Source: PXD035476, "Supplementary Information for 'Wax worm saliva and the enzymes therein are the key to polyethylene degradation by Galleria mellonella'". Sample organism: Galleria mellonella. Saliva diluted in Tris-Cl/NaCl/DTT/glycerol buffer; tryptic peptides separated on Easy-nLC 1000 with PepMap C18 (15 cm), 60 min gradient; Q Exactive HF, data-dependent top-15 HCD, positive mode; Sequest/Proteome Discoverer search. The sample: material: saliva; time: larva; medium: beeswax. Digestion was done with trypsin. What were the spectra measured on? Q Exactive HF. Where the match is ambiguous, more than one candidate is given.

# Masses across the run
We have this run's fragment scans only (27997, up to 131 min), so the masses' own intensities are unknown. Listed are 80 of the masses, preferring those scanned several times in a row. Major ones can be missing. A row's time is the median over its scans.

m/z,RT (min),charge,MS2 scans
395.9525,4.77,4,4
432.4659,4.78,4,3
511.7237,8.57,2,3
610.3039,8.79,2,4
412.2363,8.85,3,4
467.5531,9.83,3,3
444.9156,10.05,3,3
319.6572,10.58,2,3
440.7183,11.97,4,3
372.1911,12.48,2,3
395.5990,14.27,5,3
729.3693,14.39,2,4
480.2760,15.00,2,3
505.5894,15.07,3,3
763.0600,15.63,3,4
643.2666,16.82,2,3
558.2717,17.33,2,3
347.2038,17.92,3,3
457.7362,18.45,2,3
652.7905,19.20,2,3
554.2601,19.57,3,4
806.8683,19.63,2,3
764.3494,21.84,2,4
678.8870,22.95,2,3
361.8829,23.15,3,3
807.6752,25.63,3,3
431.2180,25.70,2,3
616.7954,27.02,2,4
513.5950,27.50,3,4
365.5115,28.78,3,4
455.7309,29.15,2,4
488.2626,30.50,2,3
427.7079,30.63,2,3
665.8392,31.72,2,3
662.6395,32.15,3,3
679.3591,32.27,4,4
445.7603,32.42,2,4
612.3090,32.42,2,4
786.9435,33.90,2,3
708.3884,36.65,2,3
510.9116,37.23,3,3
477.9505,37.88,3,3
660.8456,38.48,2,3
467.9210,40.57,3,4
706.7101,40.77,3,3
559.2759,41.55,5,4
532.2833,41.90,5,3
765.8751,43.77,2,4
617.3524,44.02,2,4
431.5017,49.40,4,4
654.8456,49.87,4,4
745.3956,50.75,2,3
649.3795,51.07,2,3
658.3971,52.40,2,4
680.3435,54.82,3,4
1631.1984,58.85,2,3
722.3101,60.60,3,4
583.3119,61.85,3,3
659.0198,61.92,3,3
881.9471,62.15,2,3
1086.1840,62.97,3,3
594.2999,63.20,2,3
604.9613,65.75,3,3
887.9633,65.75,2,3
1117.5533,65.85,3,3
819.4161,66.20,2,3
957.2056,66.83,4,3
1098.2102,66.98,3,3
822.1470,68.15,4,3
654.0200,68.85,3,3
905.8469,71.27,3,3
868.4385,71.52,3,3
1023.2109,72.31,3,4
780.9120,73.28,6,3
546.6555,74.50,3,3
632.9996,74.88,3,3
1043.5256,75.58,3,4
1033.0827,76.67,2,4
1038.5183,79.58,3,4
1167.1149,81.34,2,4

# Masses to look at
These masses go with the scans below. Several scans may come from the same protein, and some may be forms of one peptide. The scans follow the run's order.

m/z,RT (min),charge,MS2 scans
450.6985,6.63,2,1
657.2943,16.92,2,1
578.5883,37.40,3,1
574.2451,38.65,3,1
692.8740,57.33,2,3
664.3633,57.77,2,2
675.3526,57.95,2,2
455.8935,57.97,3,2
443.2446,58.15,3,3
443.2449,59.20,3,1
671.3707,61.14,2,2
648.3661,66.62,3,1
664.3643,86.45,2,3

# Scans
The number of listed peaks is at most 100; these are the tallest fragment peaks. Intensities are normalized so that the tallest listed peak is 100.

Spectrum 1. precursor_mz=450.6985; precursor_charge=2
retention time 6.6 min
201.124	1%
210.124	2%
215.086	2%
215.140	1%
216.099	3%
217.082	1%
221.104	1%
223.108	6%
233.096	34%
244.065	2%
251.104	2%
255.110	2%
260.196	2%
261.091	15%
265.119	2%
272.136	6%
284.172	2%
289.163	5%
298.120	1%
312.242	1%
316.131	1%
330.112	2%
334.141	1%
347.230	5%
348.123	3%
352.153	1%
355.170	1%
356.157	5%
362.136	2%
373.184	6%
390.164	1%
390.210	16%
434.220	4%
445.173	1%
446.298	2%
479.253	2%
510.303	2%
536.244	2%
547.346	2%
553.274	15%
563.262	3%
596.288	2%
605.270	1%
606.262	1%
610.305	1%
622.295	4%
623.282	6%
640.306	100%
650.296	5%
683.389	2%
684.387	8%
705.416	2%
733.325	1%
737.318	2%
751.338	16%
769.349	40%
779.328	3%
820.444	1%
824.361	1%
Fragment matches: 289.163 is y2 +NR, 390.210 is y3 +T, 553.274 is y4 +Y, 640.306 is y5 +S, 769.349 is y6 +E, 261.091 is b2 +ME, 348.123 is b3 +S, 272.136 is y2-NH3, 373.184 is y3-NH3, 536.244 is y4-NH3, 622.295 is y5-H2O, 623.282 is y5-NH3, 751.338 is y6-H2O, 330.112 is b3-H2O, 233.096 is a2, 216.099 is int. TN, 217.082 is int. ES, 223.108 is int. SY-CO, 251.104 is int. SY, 265.119 is int. YT, 334.141 is int. SYT-H2O, 352.153 is int. SYT
Best match: MESYTNR
How sure: 99%

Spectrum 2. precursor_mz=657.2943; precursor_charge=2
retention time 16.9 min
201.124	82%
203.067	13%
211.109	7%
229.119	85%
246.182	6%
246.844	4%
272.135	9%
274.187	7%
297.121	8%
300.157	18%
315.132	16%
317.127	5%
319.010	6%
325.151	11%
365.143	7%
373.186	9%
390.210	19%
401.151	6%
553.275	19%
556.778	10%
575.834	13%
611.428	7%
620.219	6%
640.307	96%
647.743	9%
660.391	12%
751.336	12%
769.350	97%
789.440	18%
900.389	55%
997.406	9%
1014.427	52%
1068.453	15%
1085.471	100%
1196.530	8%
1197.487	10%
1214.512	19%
Against scan 1, the neutral mass is about 413.19 Da heavier. Recurring here: that scan's y3, y4, y5 and y6.
Fragment matches: 390.210 is y3 +TNR, 553.275 is y4 +Y, 640.307 is y5 +S, 769.350 is y6 +E, 900.389 is y7 +M, 1014.427 is y8 +N, 1085.471 is y9 +A, 1214.512 is y10 +E, 229.119 is b2 +VE, 300.157 is b3 +A, 272.135 is y2-NH3, 373.186 is y3-NH3, 751.336 is y6-H2O, 997.406 is y8-NH3, 1068.453 is y9-NH3, 1197.487 is y10-NH3, 211.109 is b2-H2O, 201.124 is a2, 297.121 is int. EAN-H2O, 315.132 is int. EAN, 317.127 is int. ANM
Best match: VEANMESYTNR
How sure: 99%

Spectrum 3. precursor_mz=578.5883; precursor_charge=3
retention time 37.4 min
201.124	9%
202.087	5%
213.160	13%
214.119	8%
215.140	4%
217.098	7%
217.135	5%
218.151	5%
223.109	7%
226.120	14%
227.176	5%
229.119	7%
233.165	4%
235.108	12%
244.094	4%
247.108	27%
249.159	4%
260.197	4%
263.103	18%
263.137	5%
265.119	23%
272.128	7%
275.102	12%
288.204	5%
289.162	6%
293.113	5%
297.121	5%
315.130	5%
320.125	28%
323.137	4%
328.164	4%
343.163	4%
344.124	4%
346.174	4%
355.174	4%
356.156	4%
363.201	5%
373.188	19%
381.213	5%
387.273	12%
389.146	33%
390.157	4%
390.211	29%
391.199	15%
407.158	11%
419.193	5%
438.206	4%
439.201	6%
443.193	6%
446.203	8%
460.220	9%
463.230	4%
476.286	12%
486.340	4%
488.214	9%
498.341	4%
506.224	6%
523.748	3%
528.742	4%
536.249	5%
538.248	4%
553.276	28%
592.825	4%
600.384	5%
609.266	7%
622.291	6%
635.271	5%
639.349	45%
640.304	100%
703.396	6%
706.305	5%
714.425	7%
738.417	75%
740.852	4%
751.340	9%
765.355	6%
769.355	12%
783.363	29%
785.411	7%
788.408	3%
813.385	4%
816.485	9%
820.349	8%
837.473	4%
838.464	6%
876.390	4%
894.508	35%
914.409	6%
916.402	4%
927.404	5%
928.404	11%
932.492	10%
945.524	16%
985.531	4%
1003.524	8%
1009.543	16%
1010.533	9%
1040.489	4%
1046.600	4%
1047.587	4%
Relative to scan 2, this peptide measures about 420.17 Da heavier. Shared peaks include scan 2's y3, y4 and y5.
Fragment matches: 289.162 is y2 +NR, 390.211 is y3 +T, 553.276 is y4 +Y, 640.304 is y5 +S, 783.363 is y6 +E(me), 914.409 is y7 +M, 293.113 is b2 +EY, 407.158 is b3 +N, 506.224 is b4 +V, 635.271 is b5 +E, 706.305 is b6 +A, 820.349 is b7 +N, 373.188 is y3-NH3, 536.249 is y4-NH3, 622.291 is y5-H2O, 765.355 is y6-H2O, 275.102 is b2-H2O, 389.146 is b3-H2O, 488.214 is b4-H2O, 265.119 is a2, 297.121 is int. EAN-H2O, 315.130 is int. EAN, 343.163 is int. NVE
Best match: EYNVEANME(me)SYTNR
How sure: 90%

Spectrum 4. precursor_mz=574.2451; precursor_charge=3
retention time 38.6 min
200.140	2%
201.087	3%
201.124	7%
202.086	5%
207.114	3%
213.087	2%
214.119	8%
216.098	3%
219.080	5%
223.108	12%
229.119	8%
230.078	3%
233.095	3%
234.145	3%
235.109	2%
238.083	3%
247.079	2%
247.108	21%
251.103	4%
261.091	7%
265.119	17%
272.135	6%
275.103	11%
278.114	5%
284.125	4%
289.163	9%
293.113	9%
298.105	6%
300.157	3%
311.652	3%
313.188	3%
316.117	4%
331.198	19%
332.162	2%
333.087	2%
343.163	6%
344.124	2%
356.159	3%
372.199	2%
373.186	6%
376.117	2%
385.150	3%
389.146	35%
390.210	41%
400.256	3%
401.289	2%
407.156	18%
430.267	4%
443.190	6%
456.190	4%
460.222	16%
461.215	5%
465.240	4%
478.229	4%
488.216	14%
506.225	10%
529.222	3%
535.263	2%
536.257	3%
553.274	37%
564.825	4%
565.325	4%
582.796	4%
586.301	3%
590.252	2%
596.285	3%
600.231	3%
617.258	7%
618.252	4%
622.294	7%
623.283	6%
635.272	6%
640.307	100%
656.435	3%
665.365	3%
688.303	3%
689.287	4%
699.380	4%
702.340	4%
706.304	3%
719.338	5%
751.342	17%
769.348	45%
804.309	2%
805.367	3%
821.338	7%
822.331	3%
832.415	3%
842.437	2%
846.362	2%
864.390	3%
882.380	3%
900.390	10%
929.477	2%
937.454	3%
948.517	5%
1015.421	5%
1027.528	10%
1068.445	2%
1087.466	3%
Against scan 3, this peptide measures about 13.03 Da lighter. Shared peaks include that scan's b3, b4, b5, b6, y2, y3, y4 and y5.
Fragment matches: 289.163 is y2 +NR, 390.210 is y3 +T, 553.274 is y4 +Y, 640.307 is y5 +S, 769.348 is y6 +E, 900.390 is y7 +M, 1015.421 is y8 +N(deam), 293.113 is b2 +EY, 407.156 is b3 +N, 506.225 is b4 +V, 635.272 is b5 +E, 706.304 is b6 +A, 821.338 is b7 +N(deam), 272.135 is y2-NH3, 372.199 is y3-H2O, 373.186 is y3-NH3, 535.263 is y4-H2O, 622.294 is y5-H2O, 623.283 is y5-NH3, 311.652 is y5-H2O 2+, 751.342 is y6-H2O, 882.380 is y7-H2O, 1068.445 is y9-H2O, 275.103 is b2-H2O, 389.146 is b3-H2O, 488.216 is b4-H2O, 617.258 is b5-H2O, 688.303 is b6-H2O, 689.287 is b6-NH3, 804.309 is b7-NH3, 265.119 is a2, 478.229 is a4, 201.087 is int. EA, 201.124 is int. VE-CO, 214.119 is int. NV, 216.098 is int. TN, 223.108 is int. SY-CO, 229.119 is int. VE, 233.095 is int. ME-CO, 251.103 is int. SY, 261.091 is int. ME, 278.114 is int. YN, 298.105 is int. EAN(deam)-H2O, 300.157 is int. VEA, 316.117 is int. EAN(deam), 343.163 is int. NVE, 376.117 is int. N(deam)ME
Best match: EYNVEAN(deam)MESYTNR
How sure: 99%

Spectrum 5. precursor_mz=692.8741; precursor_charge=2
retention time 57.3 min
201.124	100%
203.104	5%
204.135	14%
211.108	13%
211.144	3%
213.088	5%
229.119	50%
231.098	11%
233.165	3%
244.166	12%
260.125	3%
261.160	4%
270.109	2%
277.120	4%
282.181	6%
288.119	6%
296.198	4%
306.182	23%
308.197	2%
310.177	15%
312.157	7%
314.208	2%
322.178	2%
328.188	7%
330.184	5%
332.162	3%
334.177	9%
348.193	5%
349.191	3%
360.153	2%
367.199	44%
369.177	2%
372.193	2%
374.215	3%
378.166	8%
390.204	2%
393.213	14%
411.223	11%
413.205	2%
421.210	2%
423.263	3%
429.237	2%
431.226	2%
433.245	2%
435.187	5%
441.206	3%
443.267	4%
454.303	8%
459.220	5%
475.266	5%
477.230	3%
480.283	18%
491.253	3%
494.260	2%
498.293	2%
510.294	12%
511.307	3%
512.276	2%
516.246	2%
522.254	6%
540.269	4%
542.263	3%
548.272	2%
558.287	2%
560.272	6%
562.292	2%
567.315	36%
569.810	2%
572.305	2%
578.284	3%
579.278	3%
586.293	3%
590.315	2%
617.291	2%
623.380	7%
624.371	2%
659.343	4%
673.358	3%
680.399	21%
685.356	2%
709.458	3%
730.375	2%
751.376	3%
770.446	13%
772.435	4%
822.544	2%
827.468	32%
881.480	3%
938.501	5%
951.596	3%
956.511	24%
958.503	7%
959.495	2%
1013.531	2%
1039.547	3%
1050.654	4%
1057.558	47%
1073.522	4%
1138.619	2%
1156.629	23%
Fragment matches: none
Best match: unassigned

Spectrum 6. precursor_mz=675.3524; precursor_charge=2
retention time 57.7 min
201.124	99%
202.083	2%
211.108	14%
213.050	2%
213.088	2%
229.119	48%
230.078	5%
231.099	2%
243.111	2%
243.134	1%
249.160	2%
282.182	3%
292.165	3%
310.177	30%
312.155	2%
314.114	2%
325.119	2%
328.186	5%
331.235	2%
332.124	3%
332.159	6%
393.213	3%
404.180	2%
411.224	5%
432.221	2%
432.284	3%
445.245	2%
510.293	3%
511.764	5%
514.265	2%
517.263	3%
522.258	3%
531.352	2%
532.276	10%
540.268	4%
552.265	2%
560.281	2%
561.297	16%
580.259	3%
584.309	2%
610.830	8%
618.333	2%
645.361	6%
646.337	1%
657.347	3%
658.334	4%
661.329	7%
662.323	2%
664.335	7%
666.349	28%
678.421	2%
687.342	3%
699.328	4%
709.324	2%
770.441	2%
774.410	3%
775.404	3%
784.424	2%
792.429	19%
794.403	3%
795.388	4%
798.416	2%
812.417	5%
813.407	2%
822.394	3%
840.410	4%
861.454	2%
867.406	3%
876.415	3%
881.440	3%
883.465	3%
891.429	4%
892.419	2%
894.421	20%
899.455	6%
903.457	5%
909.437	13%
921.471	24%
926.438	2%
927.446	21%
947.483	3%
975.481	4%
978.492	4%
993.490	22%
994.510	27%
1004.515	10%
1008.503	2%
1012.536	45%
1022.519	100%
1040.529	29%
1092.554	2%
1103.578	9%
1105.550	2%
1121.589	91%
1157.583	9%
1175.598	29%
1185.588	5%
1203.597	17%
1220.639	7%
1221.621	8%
Fragment matches: 310.177 is y2 +YK, 510.293 is y4 +SL, 770.441 is y6 +FL, 921.471 is y7 +E(na), 1022.519 is y8 +T, 511.764 is y8 2+, 1121.589 is y9 +V, 561.297 is y9 2+, 610.830 is y10 2+ +V, 229.119 is b2 +EV, 328.186 is b3 +V, 580.259 is b5 +TE(na), 840.410 is b7 +FL, 927.446 is b8 +S, 1040.529 is b9 +L, 1203.597 is b10 +Y, 292.165 is y2-H2O, 903.457 is y7-H2O, 1004.515 is y8-H2O, 1103.578 is y9-H2O, 211.108 is b2-H2O, 411.224 is b4-H2O, 709.324 is b6-H2O, 822.394 is b7-H2O, 909.437 is b8-H2O, 1185.588 is b10-H2O, 201.124 is a2, 552.265 is a5, 812.417 is a7, 899.455 is a8, 1012.536 is a9, 1175.598 is a10, 666.349 is precursor-H2O 2+
Best match: EVVTEFLSLYK plus a sodium ion in place of a proton (+21.982 Da), site not determined
How sure: 90%

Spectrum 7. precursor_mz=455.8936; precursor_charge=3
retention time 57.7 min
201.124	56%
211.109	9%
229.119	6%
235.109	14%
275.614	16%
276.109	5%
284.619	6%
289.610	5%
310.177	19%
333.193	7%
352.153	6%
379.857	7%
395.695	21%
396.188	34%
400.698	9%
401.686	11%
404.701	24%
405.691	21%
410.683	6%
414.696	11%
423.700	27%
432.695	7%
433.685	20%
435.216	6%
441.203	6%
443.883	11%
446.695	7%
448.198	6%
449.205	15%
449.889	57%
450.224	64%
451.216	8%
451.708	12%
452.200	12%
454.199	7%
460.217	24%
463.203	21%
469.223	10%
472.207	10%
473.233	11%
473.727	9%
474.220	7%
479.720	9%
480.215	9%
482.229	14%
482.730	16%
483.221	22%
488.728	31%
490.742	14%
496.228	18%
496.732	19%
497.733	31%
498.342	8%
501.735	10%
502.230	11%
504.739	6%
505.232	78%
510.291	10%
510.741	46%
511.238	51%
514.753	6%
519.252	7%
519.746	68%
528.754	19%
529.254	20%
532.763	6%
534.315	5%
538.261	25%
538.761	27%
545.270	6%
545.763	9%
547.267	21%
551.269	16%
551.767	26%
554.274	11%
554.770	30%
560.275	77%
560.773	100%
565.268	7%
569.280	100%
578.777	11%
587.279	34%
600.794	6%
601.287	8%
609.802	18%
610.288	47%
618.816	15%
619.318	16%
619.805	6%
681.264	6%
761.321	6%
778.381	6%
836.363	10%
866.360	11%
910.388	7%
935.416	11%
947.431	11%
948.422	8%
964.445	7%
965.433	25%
Compared with scan 6, this peptide measures about 15.97 Da heavier. Shared peaks include that scan's b2, y2 and y4. Moved by the same mass, divided by the ion's charge: that scan's y8 2+ to 519.746, y9 2+ to 569.280, y10 2+ to 618.816.
Fragment matches: 310.177 is y2 +YK, 510.291 is y4 +SL, 469.223 is y7 2+ +E(ca)FL, 519.746 is y8 2+ +T, 569.280 is y9 2+ +V, 379.857 is y9 3+, 618.816 is y10 2+ +V, 229.119 is b2 +EV, 460.217 is y7-H2O 2+, 510.741 is y8-H2O 2+, 511.238 is y8-NH3 2+, 560.275 is y9-H2O 2+, 560.773 is y9-NH3 2+, 211.109 is b2-H2O, 201.124 is a2, 449.889 is precursor-H2O 3+, 450.224 is precursor-H2O 3+ iso1, 619.318 is y10 2+ iso1
Best match: EVVTEFLSLYK with a calcium ion in place of two protons (+37.947 Da); the site is not settled
How sure: 90%

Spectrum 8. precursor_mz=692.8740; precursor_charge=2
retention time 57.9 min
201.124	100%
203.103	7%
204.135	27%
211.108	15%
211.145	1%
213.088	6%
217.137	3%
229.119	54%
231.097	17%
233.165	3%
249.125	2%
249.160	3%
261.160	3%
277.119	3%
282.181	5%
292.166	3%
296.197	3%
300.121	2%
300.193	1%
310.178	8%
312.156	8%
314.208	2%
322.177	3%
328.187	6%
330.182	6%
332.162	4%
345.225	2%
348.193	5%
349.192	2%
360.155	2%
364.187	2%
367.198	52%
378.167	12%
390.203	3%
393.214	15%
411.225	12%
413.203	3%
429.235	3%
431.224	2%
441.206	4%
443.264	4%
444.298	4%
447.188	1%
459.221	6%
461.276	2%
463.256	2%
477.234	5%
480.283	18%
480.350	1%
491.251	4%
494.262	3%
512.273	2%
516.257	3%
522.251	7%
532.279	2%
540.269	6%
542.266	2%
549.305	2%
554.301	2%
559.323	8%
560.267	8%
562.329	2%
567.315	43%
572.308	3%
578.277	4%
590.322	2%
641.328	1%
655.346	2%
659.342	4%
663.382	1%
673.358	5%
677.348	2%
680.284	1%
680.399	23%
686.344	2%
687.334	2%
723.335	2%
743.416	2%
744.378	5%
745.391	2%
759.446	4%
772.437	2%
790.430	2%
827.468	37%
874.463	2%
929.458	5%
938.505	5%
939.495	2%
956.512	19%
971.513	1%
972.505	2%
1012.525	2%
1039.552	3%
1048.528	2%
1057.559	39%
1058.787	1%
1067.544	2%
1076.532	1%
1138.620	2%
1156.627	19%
Fragment matches: none
Best match: no reliable match

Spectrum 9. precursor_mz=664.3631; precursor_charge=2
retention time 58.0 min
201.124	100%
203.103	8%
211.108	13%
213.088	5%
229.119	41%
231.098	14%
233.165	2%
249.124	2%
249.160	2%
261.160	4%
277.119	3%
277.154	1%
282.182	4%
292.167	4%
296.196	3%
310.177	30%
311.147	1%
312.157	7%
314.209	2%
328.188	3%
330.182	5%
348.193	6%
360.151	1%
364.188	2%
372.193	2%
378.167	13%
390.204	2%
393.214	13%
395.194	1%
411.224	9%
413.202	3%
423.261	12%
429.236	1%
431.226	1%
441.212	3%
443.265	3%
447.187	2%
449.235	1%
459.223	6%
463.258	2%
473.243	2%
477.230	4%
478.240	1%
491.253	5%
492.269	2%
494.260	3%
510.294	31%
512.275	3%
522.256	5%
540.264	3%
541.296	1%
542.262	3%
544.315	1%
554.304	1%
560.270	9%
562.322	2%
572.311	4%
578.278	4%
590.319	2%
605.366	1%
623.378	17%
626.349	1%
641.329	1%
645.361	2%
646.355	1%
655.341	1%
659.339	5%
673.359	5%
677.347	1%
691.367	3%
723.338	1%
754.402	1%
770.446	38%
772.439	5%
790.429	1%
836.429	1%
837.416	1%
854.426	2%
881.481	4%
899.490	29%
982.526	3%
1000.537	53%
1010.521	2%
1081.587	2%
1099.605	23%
Relative to scan 6, this peptide measures about 21.98 Da lighter. The peaks in common include that scan's b2, b3, y2, y4 and y6. Shifted by that mass: that scan's y7 to 899.490, y8 to 1000.537, y9 to 1099.605.
Fragment matches: 310.177 is y2 +YK, 423.261 is y3 +L, 510.294 is y4 +S, 623.378 is y5 +L, 770.446 is y6 +F, 899.490 is y7 +E, 1000.537 is y8 +T, 1099.605 is y9 +V, 229.119 is b2 +EV, 328.188 is b3 +V, 429.236 is b4 +T, 292.167 is y2-H2O, 605.366 is y5-H2O, 881.481 is y7-H2O, 982.526 is y8-H2O, 1081.587 is y9-H2O, 541.296 is y9-H2O 2+, 211.108 is b2-H2O, 411.224 is b4-H2O, 540.264 is b5-H2O, 201.124 is a2, 203.103 is int. TE-CO, 213.088 is int. TE-H2O, 231.098 is int. TE, 233.165 is int. FL-CO, 249.124 is int. EF-CO, 249.160 is int. LY-CO, 261.160 is int. FL, 277.119 is int. EF, 277.154 is int. LY, 296.196 is int. LSL-H2O, 314.209 is int. LSL, 330.182 is int. FLS-H2O, 348.193 is int. FLS, 364.188 is int. SLY, 372.193 is int. EFL-H2O, 378.167 is int. TEF, 390.204 is int. EFL, 491.253 is int. TEFL
Best match: EVVTEFLSLYK
How sure: 99%

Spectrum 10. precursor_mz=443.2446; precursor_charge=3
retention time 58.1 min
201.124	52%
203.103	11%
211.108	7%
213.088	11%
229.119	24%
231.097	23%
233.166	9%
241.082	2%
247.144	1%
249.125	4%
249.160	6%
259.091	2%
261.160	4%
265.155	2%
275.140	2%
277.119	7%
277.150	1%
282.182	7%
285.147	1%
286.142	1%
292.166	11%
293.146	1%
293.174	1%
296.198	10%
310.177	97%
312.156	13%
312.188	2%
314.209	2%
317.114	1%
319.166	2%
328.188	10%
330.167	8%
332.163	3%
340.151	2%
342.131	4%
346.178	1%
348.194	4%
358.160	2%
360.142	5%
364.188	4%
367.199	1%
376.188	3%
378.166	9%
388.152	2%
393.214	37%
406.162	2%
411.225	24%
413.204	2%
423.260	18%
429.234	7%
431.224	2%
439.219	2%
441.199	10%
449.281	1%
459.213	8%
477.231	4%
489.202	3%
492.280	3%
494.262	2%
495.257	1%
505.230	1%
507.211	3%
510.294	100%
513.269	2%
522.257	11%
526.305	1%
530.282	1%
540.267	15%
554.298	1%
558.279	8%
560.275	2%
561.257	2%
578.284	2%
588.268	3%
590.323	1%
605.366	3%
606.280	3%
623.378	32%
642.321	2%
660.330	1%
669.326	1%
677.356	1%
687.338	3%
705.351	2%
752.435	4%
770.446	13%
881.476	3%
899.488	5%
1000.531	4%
Same neutral mass as scan 9, in a different charge state and at about the same time. The peaks in common include scan 9's b4, y2, y3, y4, y5, y6, y7 and y8.
Fragment matches: 310.177 is y2 +YK, 423.260 is y3 +L, 510.294 is y4 +S, 623.378 is y5 +L, 770.446 is y6 +F, 899.488 is y7 +E, 1000.531 is y8 +T, 229.119 is b2 +EV, 328.188 is b3 +V, 429.234 is b4 +T, 558.279 is b5 +E, 705.351 is b6 +F, 292.166 is y2-H2O, 492.280 is y4-H2O, 605.366 is y5-H2O, 752.435 is y6-H2O, 881.476 is y7-H2O, 211.108 is b2-H2O, 411.225 is b4-H2O, 540.267 is b5-H2O, 687.338 is b6-H2O, 201.124 is a2, 530.282 is a5, 677.356 is a6, 203.103 is int. TE-CO, 213.088 is int. TE-H2O, 231.097 is int. TE, 233.166 is int. FL-CO, 249.125 is int. EF-CO, 261.160 is int. FL, 277.119 is int. EF, 296.198 is int. LSL-H2O, 312.156 is int. VTE-H2O, 314.209 is int. LSL, 330.167 is int. VTE, 346.178 is int. SLY-H2O, 348.194 is int. FLS, 364.188 is int. SLY, 378.166 is int. TEF
Best match: EVVTEFLSLYK
How sure: 99%

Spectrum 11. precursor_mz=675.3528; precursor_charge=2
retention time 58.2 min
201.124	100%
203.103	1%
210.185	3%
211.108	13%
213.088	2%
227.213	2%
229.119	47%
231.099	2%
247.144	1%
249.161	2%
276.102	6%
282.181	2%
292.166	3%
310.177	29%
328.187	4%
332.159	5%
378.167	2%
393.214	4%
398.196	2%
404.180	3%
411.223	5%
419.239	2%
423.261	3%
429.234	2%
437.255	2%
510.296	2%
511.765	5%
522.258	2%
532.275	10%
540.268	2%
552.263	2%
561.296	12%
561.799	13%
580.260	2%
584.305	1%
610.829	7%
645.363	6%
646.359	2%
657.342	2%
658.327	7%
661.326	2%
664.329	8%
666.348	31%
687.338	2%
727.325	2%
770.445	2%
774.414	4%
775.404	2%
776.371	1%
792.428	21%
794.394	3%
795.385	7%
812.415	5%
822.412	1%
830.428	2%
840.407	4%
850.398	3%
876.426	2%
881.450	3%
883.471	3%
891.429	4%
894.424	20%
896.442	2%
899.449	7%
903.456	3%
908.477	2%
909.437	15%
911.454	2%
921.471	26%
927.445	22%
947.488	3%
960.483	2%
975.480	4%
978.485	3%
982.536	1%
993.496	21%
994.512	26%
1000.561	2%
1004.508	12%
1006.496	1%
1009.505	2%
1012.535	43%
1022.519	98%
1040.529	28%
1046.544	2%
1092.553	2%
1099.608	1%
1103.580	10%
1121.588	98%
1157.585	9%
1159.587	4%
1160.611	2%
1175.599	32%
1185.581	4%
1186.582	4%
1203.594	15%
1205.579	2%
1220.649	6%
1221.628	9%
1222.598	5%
The same precursor as scan 6. Recurring here: scan 6's y4, y6, y7, y8, y8 2+, y9, y9 2+ and y10 2+.
Fragment matches: 310.177 is y2 +YK, 423.261 is y3 +L, 510.296 is y4 +S, 770.445 is y6 +FL, 921.471 is y7 +E(na), 1022.519 is y8 +T, 511.765 is y8 2+, 1121.588 is y9 +V, 561.296 is y9 2+, 1220.649 is y10 +V, 610.829 is y10 2+, 229.119 is b2 +EV, 328.187 is b3 +V, 429.234 is b4 +T, 580.260 is b5 +E(na), 727.325 is b6 +F, 840.407 is b7 +L, 927.445 is b8 +S, 1040.529 is b9 +L, 1203.594 is b10 +Y, 292.166 is y2-H2O, 903.456 is y7-H2O, 1004.508 is y8-H2O, 1103.580 is y9-H2O, 211.108 is b2-H2O, 411.223 is b4-H2O, 909.437 is b8-H2O, 1185.581 is b10-H2O, 201.124 is a2, 552.263 is a5, 812.415 is a7, 899.449 is a8, 1012.535 is a9, 1175.599 is a10, 666.348 is precursor-H2O 2+, 561.799 is y9 2+ iso1, 1186.582 is b10-H2O iso1
Best match: EVVTEFLSLYK, carrying a sodium ion in place of a proton (+21.982 Da) at an undetermined site
How sure: 90%

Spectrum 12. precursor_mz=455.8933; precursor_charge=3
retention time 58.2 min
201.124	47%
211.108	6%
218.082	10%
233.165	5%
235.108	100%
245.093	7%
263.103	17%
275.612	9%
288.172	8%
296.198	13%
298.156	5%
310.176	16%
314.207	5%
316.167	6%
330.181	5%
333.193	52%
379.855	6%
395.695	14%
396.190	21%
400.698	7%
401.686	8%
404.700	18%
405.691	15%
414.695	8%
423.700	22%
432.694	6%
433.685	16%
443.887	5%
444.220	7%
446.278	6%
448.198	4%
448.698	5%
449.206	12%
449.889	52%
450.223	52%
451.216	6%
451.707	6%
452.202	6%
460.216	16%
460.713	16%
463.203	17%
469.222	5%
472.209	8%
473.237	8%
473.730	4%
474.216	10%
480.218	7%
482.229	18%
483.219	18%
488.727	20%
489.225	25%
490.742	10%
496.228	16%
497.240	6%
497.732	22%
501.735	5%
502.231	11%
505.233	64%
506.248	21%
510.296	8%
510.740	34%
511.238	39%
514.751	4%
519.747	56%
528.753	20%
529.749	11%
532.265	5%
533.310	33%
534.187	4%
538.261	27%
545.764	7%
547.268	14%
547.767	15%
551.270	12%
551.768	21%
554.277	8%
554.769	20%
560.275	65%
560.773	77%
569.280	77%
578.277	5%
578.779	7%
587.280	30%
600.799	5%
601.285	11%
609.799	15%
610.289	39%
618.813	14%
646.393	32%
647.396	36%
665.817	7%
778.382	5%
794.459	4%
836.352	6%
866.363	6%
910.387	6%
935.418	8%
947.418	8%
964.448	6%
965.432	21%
Same precursor as scan 7. Shared peaks include that scan's y2, y4, y7 2+, y8 2+, y9 2+, y9 3+ and y10 2+.
Fragment matches: 310.176 is y2 +YK, 510.296 is y4 +SL, 469.222 is y7 2+ +E(ca)FL, 519.747 is y8 2+ +T, 569.280 is y9 2+ +V, 379.855 is y9 3+, 618.813 is y10 2+ +V, 460.216 is y7-H2O 2+, 460.713 is y7-NH3 2+, 510.740 is y8-H2O 2+, 511.238 is y8-NH3 2+, 560.275 is y9-H2O 2+, 560.773 is y9-NH3 2+, 211.108 is b2-H2O, 201.124 is a2, 449.889 is precursor-H2O 3+, 450.223 is precursor-NH3 3+, 296.198 is int. LSL-H2O, 314.207 is int. LSL
Best match: EVVTEFLSLYK and a calcium ion in place of two protons (+37.947 Da), position not fixed by the fragments
How sure: 90%

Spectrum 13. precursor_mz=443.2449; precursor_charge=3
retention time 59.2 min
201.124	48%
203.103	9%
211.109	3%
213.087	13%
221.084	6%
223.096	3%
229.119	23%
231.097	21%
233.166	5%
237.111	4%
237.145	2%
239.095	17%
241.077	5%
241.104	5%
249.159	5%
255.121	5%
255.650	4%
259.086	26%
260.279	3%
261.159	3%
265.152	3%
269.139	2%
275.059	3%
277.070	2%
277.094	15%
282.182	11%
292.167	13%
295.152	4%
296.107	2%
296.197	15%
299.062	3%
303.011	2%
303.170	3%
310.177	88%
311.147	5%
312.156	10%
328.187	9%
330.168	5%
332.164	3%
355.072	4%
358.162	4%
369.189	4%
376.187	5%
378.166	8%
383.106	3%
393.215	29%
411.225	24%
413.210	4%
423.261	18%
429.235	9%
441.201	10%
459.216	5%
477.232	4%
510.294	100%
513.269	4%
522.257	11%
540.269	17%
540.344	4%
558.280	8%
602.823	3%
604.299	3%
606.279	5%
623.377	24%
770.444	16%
Same precursor as scan 10. The peaks in common include that scan's b3, b4, b5, y2, y3, y4, y5 and y6.
Fragment matches: 310.177 is y2 +YK, 423.261 is y3 +L, 510.294 is y4 +S, 255.650 is y4 2+, 623.377 is y5 +L, 770.444 is y6 +F, 229.119 is b2 +EV, 328.187 is b3 +V, 429.235 is b4 +T, 558.280 is b5 +E, 292.167 is y2-H2O, 211.109 is b2-H2O, 411.225 is b4-H2O, 540.269 is b5-H2O, 201.124 is a2, 203.103 is int. TE-CO, 213.087 is int. TE-H2O, 231.097 is int. TE, 233.166 is int. FL-CO, 261.159 is int. FL, 312.156 is int. VTE-H2O, 330.168 is int. VTE, 378.166 is int. TEF, 477.232 is int. VTEF
Best match: EVVTEFLSLYK
How sure: 99%

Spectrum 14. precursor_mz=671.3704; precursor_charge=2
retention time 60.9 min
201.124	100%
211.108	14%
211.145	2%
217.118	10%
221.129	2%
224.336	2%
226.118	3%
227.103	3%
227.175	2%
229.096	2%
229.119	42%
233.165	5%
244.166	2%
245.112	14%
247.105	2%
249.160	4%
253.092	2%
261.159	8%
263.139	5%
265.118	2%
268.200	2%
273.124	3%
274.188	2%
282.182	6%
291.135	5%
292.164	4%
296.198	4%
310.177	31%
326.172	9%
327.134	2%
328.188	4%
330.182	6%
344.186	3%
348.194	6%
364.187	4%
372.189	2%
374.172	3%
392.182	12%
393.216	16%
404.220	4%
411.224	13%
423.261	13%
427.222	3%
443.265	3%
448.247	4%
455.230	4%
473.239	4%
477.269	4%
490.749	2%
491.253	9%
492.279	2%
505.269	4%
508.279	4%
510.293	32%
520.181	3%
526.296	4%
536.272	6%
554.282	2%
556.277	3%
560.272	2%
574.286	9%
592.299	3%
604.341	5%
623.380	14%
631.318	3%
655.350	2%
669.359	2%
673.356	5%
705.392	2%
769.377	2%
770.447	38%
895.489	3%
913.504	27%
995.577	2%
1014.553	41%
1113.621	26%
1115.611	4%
Against scan 13, this peptide measures about 14.01 Da heavier. The peaks in common include that scan's b2, b3, y2, y3, y4, y5 and y6.
Fragment matches: 310.177 is y2 +YK, 423.261 is y3 +L, 510.293 is y4 +S, 623.380 is y5 +L, 770.447 is y6 +F, 913.504 is y7 +E(me), 1014.553 is y8 +T, 1113.621 is y9 +V, 229.119 is b2 +EV, 328.188 is b3 +V, 292.164 is y2-H2O, 492.279 is y4-H2O, 895.489 is y7-H2O, 448.247 is y7-H2O 2+, 211.108 is b2-H2O, 411.224 is b4-H2O, 554.282 is b5-H2O, 201.124 is a2, 217.118 is int. TE(me)-CO, 227.103 is int. TE(me)-H2O, 233.165 is int. FL-CO, 245.112 is int. TE(me), 261.159 is int. FL, 263.139 is int. E(me)F-CO, 273.124 is int. E(me)F-H2O, 291.135 is int. E(me)F, 330.182 is int. FLS-H2O, 348.194 is int. FLS, 364.187 is int. SLY, 374.172 is int. TE(me)F-H2O, 392.182 is int. TE(me)F, 404.220 is int. E(me)FL, 477.269 is int. LSLY, 491.253 is int. VTE(me)F, 505.269 is int. TE(me)FL
Best match: EVVTE(me)FLSLYK
How sure: 90%

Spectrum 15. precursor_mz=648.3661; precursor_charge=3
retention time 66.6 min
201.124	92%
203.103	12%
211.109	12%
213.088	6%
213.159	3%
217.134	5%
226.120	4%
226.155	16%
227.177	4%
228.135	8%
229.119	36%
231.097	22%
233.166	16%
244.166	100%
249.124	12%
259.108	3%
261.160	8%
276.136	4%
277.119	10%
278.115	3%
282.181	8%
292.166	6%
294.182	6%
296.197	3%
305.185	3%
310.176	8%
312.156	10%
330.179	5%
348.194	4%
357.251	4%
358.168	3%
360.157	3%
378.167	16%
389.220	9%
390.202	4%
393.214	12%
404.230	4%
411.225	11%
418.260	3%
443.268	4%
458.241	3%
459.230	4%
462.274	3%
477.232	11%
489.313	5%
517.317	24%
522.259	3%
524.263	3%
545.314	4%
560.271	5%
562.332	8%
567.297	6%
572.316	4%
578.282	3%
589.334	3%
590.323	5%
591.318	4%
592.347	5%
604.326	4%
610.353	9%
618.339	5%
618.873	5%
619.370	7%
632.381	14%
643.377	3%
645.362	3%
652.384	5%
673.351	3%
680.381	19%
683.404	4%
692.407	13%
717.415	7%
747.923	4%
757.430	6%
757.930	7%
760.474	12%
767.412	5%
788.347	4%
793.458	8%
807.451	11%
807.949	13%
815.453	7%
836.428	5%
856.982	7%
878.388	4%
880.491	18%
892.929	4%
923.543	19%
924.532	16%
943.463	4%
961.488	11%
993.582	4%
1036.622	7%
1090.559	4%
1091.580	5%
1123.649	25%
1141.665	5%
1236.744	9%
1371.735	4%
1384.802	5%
Fragment matches: 244.166 is y2 +PK, 357.251 is y3 +I, 632.381 is y6 +AGF, 760.474 is y7 +K, 923.543 is y8 +Y, 462.274 is y8 2+, 1036.622 is y9 +L, 1123.649 is y10 +S, 562.332 is y10 2+, 1236.744 is y11 +L, 618.873 is y11 2+, 692.407 is y12 2+ +F, 807.451 is y14 2+ +TE, 856.982 is y15 2+ +V, 229.119 is b2 +EV, 226.155 is y2-H2O, 610.353 is y11-NH3 2+, 683.404 is y12-H2O 2+, 747.923 is y13-H2O 2+, 211.109 is b2-H2O, 310.176 is b3-H2O, 411.225 is b4-H2O, 201.124 is a2, 203.103 is int. TE-CO, 213.088 is int. TE-H2O, 231.097 is int. TE, 233.166 is int. FL-CO, 249.124 is int. EF-CO, 259.108 is int. EF-H2O, 261.160 is int. FL, 276.136 is int. AGF, 277.119 is int. EF, 292.166 is int. YK, 348.194 is int. FLS, 360.157 is int. TEF-H2O, 378.167 is int. TEF, 389.220 is int. AGFI, 390.202 is int. EFL, 404.230 is int. KAGF, 619.370 is y11 2+ iso1, 807.949 is y14 2+ iso1
Best match: EVVTEFLSLYKAGFIPK at M+2
How sure: 99%

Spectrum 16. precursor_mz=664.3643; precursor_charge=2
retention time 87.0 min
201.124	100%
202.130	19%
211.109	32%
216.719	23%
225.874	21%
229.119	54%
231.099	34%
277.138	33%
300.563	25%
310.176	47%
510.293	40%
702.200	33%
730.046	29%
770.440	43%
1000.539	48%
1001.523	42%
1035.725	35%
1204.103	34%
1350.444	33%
The same neutral mass as scan 13, in a different charge state, but 28 min later. Shared peaks include that scan's b2, y2, y4 and y6.
Fragment matches: 310.176 is y2 +YK, 510.293 is y4 +SL, 770.440 is y6 +FL, 1000.539 is y8 +TE, 229.119 is b2 +EV, 211.109 is b2-H2O, 201.124 is a2, 231.099 is int. TE, 202.130 is a2 iso1
Best match: EVVTEFLSLYK
How sure: 99%

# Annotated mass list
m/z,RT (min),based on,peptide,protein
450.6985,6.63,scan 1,MESYTNR,LOC113516268
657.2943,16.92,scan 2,VEANMESYTNR,LOC113516268
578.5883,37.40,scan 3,EYNVEANME(me)SYTNR,LOC113516268
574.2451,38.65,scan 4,EYNVEAN(deam)MESYTNR,LOC113516268
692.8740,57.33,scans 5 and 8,unknown,-
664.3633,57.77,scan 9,EVVTEFLSLYK,LOC113516268
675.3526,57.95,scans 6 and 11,EVVTEFLSLYK with a sodium ion in place of a proton (+21.982 Da); the site is not settled,LOC113516268
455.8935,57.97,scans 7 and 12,"EVVTEFLSLYK and a calcium ion in place of two protons (+37.947 Da), position not fixed by the fragments",LOC113516268
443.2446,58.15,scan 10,EVVTEFLSLYK,LOC113516268
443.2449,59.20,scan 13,EVVTEFLSLYK,LOC113516268
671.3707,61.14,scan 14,EVVTE(me)FLSLYK,LOC113516268
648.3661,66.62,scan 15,EVVTEFLSLYKAGFIPK at M+2,LOC113516268
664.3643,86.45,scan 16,EVVTEFLSLYK,LOC113516268

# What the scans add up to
- Scans 1, 2, 3, 4, 6, 7, 9, 10, 11, 12, 13, 14, 15 and 16: 5 peptides of Arylphorin (LOC113516268, Q24995). These scans cover residues 63-93 of its 702 residues.